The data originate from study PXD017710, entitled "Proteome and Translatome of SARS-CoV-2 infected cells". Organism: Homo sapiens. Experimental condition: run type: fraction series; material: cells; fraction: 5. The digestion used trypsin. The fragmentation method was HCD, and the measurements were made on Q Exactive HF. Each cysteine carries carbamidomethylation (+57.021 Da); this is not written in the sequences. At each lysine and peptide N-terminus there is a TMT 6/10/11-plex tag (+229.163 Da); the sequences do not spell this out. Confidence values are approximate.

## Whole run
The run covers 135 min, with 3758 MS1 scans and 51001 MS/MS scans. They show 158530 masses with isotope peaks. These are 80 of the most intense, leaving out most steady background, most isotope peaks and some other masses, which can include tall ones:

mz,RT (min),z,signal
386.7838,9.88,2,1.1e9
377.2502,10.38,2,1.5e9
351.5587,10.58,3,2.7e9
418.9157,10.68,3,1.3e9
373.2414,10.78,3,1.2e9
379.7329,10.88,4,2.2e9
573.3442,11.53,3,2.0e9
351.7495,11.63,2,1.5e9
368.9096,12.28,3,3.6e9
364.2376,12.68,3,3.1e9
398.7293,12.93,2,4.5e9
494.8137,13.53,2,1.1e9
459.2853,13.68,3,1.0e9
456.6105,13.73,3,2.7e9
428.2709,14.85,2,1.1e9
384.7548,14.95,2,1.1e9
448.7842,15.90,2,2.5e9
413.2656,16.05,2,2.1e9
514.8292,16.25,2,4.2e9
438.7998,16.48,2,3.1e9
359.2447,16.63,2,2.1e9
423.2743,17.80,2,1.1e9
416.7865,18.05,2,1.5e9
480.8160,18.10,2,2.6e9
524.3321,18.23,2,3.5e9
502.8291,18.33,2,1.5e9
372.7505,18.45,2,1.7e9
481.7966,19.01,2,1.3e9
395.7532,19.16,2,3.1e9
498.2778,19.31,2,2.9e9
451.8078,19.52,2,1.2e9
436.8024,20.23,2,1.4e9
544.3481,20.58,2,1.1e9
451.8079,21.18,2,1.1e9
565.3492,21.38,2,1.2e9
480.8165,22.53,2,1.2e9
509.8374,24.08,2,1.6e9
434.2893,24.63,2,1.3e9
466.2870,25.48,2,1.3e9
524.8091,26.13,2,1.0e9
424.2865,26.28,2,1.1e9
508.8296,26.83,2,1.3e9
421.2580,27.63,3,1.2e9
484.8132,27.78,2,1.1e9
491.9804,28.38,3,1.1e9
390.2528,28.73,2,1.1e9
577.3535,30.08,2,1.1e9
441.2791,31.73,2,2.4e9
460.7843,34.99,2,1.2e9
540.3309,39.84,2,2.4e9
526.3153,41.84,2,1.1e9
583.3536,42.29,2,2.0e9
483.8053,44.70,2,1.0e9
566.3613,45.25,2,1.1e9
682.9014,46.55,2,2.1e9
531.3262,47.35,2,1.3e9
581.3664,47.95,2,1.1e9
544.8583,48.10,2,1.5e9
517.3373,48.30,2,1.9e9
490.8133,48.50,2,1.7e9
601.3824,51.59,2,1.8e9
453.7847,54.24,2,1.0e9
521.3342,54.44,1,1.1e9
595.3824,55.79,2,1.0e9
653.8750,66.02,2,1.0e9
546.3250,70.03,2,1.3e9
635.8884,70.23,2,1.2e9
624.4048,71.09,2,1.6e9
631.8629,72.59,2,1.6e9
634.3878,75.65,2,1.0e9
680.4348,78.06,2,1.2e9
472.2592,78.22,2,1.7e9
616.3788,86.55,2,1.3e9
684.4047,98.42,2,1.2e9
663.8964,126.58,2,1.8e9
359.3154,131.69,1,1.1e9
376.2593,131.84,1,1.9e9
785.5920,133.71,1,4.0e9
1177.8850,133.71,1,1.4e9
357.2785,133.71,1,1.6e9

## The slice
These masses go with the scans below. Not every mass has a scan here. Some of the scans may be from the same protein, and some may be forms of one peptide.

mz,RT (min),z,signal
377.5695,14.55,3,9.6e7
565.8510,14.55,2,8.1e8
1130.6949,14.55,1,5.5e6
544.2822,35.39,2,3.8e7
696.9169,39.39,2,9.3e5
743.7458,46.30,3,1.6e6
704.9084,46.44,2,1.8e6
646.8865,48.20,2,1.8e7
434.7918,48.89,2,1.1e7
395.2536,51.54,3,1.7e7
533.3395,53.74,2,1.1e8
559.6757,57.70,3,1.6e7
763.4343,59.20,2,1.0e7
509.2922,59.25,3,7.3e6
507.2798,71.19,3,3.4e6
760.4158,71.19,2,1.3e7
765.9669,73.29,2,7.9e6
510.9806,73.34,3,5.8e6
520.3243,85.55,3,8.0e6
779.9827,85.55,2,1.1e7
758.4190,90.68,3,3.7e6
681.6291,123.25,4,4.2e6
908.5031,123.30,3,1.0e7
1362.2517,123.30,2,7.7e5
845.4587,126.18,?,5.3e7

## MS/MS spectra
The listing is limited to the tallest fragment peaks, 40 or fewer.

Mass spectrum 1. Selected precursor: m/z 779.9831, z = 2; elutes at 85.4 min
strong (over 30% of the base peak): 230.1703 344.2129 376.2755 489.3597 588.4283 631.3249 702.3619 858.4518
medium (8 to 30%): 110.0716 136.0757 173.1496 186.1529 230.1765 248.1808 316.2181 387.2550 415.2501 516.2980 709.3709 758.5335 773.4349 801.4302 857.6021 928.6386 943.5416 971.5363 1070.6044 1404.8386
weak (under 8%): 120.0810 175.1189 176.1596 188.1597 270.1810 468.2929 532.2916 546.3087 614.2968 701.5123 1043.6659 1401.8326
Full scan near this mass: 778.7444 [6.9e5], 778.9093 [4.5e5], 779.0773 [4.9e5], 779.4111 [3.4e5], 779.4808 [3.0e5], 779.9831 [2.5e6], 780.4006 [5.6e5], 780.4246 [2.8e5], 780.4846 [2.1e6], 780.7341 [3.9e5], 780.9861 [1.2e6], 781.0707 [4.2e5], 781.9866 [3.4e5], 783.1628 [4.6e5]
Peak identities: intact tag = 230.1703, int VGI = 270.1810, a1 = 316.2181, b1 = 344.2129, y1 = 376.2755, a2 = 387.2550, b2 = 415.2501, y2 = 489.3597, b3 = 516.2980, y3 = 588.4283, b4-NH3 = 614.2968, b4 = 631.3249, y4 = 701.5123, b5 = 702.3619, y5 = 758.5335, a6 = 773.4349, b6 = 801.4302, y6 = 857.6021, b7 = 858.4518, y7 = 928.6386, a8 = 943.5416, b8 = 971.5363, y8 = 1043.6659, b9 = 1070.6044
Likeliest peptide: NATDAVGIVLK (prob. 99%)

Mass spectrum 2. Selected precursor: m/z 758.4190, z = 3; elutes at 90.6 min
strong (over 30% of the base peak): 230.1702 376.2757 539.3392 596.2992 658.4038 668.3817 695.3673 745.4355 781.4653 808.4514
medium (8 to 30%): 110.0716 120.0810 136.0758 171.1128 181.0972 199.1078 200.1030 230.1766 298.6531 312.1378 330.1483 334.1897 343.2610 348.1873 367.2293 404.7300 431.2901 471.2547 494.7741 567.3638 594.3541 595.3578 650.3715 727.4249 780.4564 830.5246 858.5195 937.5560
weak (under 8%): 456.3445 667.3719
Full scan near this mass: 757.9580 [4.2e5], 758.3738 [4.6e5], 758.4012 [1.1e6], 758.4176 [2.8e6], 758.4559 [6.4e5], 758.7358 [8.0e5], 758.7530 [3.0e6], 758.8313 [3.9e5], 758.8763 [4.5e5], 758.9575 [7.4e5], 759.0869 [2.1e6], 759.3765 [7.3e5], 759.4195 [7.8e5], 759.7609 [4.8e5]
Peak identities: imm(H) = 110.0716, imm(Y) = 136.0758, int PT-CO = 171.1128, int PT-H2O = 181.0972, int PT = 199.1078, int AQ = 200.1030, intact tag = 230.1702, b3²⁺ = 298.6531, int PTM-H2O = 312.1378, int PTM = 330.1483, b4²⁺ = 348.1873, b1 = 367.2293, y1 = 376.2757, b5²⁺ = 404.7300, b7-H2O²⁺ = 494.7741, y2 = 539.3392, b3 = 596.2992, y3-H2O = 650.3715, a4 = 667.3719, y3 = 668.3817, b4 = 695.3673, a5 = 780.4564, y4 = 781.4653, b5 = 808.4514, y6 = 937.5560
Likeliest peptide: HNDVIPTMAQGVIEYK (prob. 99%)

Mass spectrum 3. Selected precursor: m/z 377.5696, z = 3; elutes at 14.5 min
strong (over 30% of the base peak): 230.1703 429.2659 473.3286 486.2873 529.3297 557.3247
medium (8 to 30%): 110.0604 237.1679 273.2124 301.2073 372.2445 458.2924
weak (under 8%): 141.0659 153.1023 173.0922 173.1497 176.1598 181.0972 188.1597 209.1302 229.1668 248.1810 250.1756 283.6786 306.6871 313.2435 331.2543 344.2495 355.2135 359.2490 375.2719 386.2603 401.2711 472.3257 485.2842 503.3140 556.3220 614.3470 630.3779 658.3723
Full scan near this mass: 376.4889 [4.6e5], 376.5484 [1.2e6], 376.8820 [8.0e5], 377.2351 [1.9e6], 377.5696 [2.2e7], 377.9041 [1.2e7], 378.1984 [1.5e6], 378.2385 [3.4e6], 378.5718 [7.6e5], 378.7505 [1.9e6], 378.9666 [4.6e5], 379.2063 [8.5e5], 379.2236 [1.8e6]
Peak identities: int AT = 173.0922, intact tag = 230.1703, y2²⁺ = 237.1679, a1 = 273.2124, b1 = 301.2073, a2 = 344.2495, y1-NH3 = 359.2490, b2 = 372.2445, a3 = 401.2711, b3 = 429.2659, a4 = 458.2924, y2 = 473.3286, b4 = 486.2873, a5 = 529.3297, b5 = 557.3247, a6 = 630.3779, b6 = 658.3723
Likeliest peptide: AAGGATPK (prob. 98%)

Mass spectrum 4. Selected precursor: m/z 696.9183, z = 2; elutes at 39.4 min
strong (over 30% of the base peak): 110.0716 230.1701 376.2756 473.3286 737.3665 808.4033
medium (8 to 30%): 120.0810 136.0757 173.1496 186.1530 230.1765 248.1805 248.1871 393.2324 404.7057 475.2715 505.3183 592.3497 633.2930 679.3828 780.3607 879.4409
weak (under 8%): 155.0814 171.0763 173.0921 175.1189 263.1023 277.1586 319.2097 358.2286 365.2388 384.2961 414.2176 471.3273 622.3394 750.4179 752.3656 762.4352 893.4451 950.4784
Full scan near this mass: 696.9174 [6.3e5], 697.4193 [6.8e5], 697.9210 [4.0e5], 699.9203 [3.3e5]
Peak identities: imm(Y) = 136.0757, intact tag = 230.1701, b1 = 358.2286, y1 = 376.2756, y2 = 473.3286
Likeliest peptide: QQSLYAPK (prob. 90%)

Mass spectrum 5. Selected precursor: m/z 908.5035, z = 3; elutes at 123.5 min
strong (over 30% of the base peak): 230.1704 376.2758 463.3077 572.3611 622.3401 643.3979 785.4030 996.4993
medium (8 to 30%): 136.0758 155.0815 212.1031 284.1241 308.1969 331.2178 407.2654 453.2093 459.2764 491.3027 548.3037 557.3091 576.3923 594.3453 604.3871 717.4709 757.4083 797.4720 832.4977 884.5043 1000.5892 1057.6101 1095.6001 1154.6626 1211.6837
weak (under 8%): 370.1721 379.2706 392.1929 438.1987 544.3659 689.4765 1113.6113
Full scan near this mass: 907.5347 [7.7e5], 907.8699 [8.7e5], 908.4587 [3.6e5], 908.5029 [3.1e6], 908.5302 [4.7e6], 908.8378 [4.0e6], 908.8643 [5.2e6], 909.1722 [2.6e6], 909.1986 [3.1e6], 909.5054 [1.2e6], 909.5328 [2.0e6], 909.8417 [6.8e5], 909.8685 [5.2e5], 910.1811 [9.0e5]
Peak identities: imm(Y) = 136.0758, intact tag = 230.1704, int PPL = 308.1969, b1 = 331.2178, y1 = 376.2758, int PPLV = 407.2654, b3 = 459.2764, y2 = 463.3077, y3 = 576.3923, a4 = 594.3453, b4 = 622.3401, y4 = 689.4765, a5 = 757.4083, b5 = 785.4030, b7 = 996.4993
Likeliest peptide: TAGYYPNPPLVLSSDETLISK (prob. 90%)

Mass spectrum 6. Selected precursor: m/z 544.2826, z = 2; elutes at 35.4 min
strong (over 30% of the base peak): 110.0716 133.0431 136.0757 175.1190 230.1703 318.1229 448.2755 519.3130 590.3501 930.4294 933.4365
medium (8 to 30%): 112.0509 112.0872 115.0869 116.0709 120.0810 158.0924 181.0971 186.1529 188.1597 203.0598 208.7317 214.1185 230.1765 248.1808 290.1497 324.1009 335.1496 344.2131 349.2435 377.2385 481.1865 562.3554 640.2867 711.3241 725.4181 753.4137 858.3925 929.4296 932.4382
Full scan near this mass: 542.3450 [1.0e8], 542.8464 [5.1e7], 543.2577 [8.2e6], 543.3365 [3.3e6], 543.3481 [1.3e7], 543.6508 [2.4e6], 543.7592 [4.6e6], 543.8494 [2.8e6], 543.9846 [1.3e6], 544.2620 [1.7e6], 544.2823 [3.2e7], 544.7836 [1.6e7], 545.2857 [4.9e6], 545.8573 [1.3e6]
Peak identities: imm(R-NH3) = 112.0872, imm(F) = 120.0810, imm(C(cam)) = 133.0431, imm(Y) = 136.0757, y1-NH3 = 158.0924, y1 = 175.1190, int AAA = 214.1185, intact tag = 230.1703, y2-NH3 = 318.1229, int YC = 324.1009, y2 = 335.1496, a1 = 349.2435, b1 = 377.2385, b2 = 448.2755, y3-NH3 = 481.1865, b3 = 519.3130, a4 = 562.3554, b4 = 590.3501, y5 = 640.2867, y6 = 711.3241, a5 = 725.4181, b5 = 753.4137
Likeliest peptide: FAAAYCR (prob. 99%)

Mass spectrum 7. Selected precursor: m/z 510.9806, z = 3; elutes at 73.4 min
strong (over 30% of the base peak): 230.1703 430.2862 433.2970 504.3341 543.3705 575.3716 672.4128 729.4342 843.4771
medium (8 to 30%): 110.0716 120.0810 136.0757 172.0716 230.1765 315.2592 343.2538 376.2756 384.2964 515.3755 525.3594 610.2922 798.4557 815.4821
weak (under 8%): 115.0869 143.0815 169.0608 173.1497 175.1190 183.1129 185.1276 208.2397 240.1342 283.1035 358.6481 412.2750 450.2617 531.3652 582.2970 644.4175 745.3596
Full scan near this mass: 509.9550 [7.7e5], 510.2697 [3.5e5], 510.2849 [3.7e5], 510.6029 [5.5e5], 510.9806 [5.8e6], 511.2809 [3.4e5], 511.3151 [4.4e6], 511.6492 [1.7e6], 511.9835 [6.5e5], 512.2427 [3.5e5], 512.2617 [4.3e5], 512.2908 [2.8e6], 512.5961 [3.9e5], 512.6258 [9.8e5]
Peak identities: int AA-CO = 115.0869, int AA = 143.0815, int GN = 172.0716, int IA = 185.1276, intact tag = 230.1703, a1 = 315.2592, b1 = 343.2538, y1 = 376.2756, b2-H2O = 412.2750, b2 = 430.2862, y2 = 433.2970, y3 = 504.3341, a3 = 515.3755, b3-H2O = 525.3594, b3 = 543.3705, y4 = 575.3716, a4 = 644.4175, b4 = 672.4128, b5 = 729.4342, a6 = 815.4821, b6 = 843.4771
Likeliest peptide: ISIEGNIAAGK (prob. 99%)

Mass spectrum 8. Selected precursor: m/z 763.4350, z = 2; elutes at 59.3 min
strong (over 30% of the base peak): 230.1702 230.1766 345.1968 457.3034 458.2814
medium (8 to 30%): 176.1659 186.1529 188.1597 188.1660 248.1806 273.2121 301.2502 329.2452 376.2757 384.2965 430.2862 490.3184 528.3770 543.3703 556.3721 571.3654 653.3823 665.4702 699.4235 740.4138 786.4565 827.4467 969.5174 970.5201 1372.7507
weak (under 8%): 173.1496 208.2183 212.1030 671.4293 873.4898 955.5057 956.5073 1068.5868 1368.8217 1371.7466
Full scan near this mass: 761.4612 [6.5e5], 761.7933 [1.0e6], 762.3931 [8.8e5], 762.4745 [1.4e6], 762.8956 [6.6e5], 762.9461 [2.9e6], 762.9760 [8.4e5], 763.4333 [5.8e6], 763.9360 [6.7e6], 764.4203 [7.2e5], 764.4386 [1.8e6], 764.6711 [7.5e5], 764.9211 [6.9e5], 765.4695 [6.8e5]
Peak identities: intact tag = 230.1702, b1 = 345.1968, y1 = 376.2757, a2 = 430.2862, b2 = 458.2814, y2 = 490.3184, a3 = 543.3703, b3 = 571.3654, y3 = 653.3823, a4 = 671.4293, b4 = 699.4235, y4 = 740.4138, b5 = 786.4565, y5 = 827.4467, b6 = 873.4898, y6 = 955.5057, y6 iso1 = 956.5073, y7 = 1068.5868
Likeliest peptide: DLLQSSYNK (prob. 99%)

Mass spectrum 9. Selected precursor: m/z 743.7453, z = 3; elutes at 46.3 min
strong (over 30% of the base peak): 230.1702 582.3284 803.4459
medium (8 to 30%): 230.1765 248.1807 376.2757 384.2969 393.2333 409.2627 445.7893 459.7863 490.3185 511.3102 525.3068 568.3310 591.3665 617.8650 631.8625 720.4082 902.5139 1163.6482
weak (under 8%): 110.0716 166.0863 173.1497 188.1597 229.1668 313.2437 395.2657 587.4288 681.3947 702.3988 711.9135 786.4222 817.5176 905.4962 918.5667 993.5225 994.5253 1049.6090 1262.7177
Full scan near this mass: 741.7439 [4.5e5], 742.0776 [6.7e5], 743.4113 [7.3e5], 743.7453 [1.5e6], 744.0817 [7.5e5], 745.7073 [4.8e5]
Peak identities: -
Likeliest peptide: no confident match

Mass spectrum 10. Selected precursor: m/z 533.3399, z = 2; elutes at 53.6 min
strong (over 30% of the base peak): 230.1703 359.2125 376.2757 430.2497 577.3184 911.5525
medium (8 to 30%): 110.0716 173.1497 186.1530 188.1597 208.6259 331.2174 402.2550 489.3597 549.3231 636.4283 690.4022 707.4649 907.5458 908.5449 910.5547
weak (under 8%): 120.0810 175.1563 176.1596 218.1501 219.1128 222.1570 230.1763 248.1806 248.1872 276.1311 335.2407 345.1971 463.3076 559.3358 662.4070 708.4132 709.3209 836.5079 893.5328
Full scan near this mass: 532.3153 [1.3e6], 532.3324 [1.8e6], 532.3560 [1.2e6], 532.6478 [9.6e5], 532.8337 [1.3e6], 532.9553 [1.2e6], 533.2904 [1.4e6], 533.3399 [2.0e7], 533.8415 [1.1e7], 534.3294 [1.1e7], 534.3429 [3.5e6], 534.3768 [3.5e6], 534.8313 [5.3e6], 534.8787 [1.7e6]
Peak identities: -
Likeliest peptide: none found

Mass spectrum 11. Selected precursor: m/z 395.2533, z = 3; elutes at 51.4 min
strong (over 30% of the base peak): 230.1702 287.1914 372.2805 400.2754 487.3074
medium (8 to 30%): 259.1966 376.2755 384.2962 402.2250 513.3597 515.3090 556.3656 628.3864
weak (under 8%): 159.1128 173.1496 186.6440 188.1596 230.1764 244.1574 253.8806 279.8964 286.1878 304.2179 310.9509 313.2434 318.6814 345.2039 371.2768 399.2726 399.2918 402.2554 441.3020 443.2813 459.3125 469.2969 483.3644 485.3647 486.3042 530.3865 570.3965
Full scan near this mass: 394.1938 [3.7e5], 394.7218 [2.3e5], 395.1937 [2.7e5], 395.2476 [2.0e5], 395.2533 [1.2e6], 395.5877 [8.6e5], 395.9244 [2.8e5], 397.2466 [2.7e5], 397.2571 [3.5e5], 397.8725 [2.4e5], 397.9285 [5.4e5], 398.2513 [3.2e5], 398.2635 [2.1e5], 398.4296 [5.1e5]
Peak identities: -
Likeliest peptide: no peptide assigned

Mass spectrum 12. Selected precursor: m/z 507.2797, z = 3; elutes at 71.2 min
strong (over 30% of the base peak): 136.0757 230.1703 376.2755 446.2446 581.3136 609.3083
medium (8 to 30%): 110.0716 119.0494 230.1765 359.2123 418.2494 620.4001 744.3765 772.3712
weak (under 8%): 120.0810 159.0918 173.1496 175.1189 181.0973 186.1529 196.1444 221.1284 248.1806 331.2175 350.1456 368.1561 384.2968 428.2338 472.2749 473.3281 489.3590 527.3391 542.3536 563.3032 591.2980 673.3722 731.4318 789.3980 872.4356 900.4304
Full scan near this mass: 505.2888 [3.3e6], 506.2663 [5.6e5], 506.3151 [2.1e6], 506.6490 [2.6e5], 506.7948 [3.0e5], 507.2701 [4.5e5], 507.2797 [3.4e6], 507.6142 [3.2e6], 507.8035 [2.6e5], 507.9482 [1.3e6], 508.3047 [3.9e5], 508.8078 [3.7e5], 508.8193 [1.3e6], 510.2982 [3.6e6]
Peak identities: imm(Y) = 136.0757, intact tag = 230.1703, a1 = 331.2175, b1 = 359.2123, y1 = 376.2755, a2 = 418.2494, b2-H2O = 428.2338, b2 = 446.2446, y7²⁺ = 581.3136, b3-H2O = 591.2980, b3 = 609.3083, y3 = 620.4001, y4-NH3 = 731.4318, a4 = 744.3765, b4 = 772.3712, a5 = 872.4356, b5 = 900.4304
Likeliest peptide: ESYYQLMK (prob. 99%)

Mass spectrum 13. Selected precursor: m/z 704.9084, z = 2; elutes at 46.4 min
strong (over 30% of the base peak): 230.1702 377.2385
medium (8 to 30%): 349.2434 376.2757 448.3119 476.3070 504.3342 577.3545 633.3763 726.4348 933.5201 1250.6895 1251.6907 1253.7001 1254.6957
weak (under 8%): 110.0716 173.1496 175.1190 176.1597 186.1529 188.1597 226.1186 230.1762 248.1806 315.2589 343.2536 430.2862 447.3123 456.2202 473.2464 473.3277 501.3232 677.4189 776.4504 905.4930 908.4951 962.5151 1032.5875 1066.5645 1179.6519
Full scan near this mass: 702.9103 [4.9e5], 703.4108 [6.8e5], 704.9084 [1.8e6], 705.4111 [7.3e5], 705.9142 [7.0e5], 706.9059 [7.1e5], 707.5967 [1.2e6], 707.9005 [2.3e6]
Peak identities: y1 = 175.1190, intact tag = 230.1702, a1 = 315.2589, b1 = 343.2536, b2 = 430.2862, y4-NH3 = 456.2202, y4 = 473.2464, a3 = 473.3277, b3 = 501.3232, b5 = 726.4348, y8 = 908.4951, y10 = 1066.5645
Likeliest peptide: ISAPQPIPSNR (prob. 90%)
Another precursor seems to contribute: FVTQAEGAK (2+), giving y1 = 376.2757, y2 = 447.3123, b2 = 476.3070, y3 = 504.3342, b3 = 577.3545, y4 = 633.3763, b5 = 776.4504, b6 = 905.4930, y7 = 933.5201, b7 = 962.5151, y8 = 1032.5875

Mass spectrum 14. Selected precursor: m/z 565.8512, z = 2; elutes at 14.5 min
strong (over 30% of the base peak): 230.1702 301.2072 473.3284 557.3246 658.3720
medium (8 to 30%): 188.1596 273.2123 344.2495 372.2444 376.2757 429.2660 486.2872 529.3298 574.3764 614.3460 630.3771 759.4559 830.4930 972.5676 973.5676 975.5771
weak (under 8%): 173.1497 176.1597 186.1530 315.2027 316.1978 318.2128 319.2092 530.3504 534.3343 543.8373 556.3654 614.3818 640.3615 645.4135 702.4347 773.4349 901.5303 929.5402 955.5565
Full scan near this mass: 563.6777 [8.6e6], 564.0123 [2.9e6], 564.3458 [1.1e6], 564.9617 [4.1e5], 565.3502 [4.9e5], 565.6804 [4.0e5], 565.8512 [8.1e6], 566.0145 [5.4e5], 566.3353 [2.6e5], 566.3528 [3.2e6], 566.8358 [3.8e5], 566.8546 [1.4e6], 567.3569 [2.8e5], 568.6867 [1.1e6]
Same neutral mass as scan 3, in a different charge state and at about the same time. Recurring here: that scan's b1, b2, b3, b4, b5, b6 and y2.
Peak identities: intact tag = 230.1702, a1 = 273.2123, b1 = 301.2072, a2 = 344.2495, b2 = 372.2444, y1 = 376.2757, b3 = 429.2660, y2 = 473.3284, b4 = 486.2872, a5 = 529.3298, y3-H2O = 556.3654, b5 = 557.3246, y3 = 574.3764, a6 = 630.3771, b6-H2O = 640.3615, y4 = 645.4135, b6 = 658.3720, y5 = 702.4347, y6 = 759.4559, y7 = 830.4930
Likeliest peptide: AAGGATPK (prob. 99%)

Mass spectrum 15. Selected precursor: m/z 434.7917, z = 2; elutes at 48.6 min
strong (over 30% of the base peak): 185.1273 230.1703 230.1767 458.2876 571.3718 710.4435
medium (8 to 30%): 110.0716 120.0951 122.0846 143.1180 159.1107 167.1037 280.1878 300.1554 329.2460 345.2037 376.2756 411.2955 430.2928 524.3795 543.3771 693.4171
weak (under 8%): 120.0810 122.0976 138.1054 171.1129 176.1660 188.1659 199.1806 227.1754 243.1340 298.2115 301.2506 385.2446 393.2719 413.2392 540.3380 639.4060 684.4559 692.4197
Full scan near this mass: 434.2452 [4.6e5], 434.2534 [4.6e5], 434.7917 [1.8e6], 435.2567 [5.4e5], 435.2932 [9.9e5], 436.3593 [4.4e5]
Peak identities: -
Likeliest peptide: none found

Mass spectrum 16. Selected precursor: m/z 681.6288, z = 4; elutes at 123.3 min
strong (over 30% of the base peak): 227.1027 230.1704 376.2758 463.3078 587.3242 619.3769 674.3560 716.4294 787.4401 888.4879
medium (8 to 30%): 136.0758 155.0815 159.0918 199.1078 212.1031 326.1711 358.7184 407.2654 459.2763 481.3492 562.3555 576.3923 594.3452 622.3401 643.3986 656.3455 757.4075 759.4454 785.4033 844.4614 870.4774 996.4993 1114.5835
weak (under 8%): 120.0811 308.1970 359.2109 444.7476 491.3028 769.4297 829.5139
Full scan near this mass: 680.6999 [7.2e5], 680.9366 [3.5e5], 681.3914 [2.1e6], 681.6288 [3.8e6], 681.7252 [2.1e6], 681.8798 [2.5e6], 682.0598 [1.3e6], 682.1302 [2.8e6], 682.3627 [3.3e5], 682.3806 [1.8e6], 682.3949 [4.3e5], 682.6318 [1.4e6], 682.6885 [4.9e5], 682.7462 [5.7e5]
Same neutral mass as scan 5, in a different charge state and at about the same time. Recurring here: that scan's b3, b4, b5, b7, y1, y2 and y3.
Peak identities: imm(Y) = 136.0758, intact tag = 230.1704, int PPL = 308.1970, y1 = 376.2758, int PPLV = 407.2654, b3 = 459.2763, y2 = 463.3078, y3 = 576.3923, a4 = 594.3452, b4 = 622.3401, a5 = 757.4075, b5 = 785.4033, b7 = 996.4993
Likeliest peptide: TAGYYPNPPLVLSSDETLISK (prob. 90%)
Another precursor seems to contribute: ELDSITPEVLPGWK (3+), giving y2 = 562.3555, b3 = 587.3242, y3 = 619.3769, b4 = 674.3560, y4 = 716.4294, b5 = 787.4401, y5 = 829.5139, b6 = 888.4879, b8 = 1114.5835

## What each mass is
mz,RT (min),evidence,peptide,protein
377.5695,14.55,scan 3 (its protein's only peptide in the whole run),AAGGATPK,H1-2 (rests on one peptide)
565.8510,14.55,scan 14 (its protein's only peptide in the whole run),AAGGATPK,H1-2 (rests on one peptide)
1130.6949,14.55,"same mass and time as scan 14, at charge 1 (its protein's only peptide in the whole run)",AAGGATPK,H1-2 (rests on one peptide)
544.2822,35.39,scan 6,FAAAYCR,PDHA1
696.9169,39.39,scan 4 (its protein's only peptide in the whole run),QQSLYAPK,MED26 (rests on one peptide)
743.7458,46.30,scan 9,unknown,-
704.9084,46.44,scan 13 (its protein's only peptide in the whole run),ISAPQPIPSNR,IBTK (rests on one peptide)
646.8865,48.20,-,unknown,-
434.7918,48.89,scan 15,unknown,-
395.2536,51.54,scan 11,unknown,-
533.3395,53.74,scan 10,unknown,-
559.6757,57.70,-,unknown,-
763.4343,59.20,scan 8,DLLQSSYNK,DAP3
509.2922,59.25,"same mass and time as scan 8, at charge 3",DLLQSSYNK,DAP3
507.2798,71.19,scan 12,ESYYQLMK,SRM
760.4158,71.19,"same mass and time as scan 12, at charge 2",ESYYQLMK,SRM
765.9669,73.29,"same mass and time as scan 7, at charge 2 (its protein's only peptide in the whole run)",ISIEGNIAAGK,DCK (rests on one peptide)
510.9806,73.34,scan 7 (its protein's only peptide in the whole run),ISIEGNIAAGK,DCK (rests on one peptide)
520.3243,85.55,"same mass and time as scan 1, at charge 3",NATDAVGIVLK,DAP3
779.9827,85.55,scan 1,NATDAVGIVLK,DAP3
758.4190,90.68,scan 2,HNDVIPTMAQGVIEYK,PDK1
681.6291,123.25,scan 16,TAGYYPNPPLVLSSDETLISK,NT5DC1
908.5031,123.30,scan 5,TAGYYPNPPLVLSSDETLISK,NT5DC1
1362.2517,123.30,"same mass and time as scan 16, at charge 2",TAGYYPNPPLVLSSDETLISK,NT5DC1
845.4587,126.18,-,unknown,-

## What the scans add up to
- Scans 1 and 8: 2 peptides of Small ribosomal subunit protein mS29 (DAP3, P51398). These scans cover residues 167-175 and 235-245 of its 398 residues.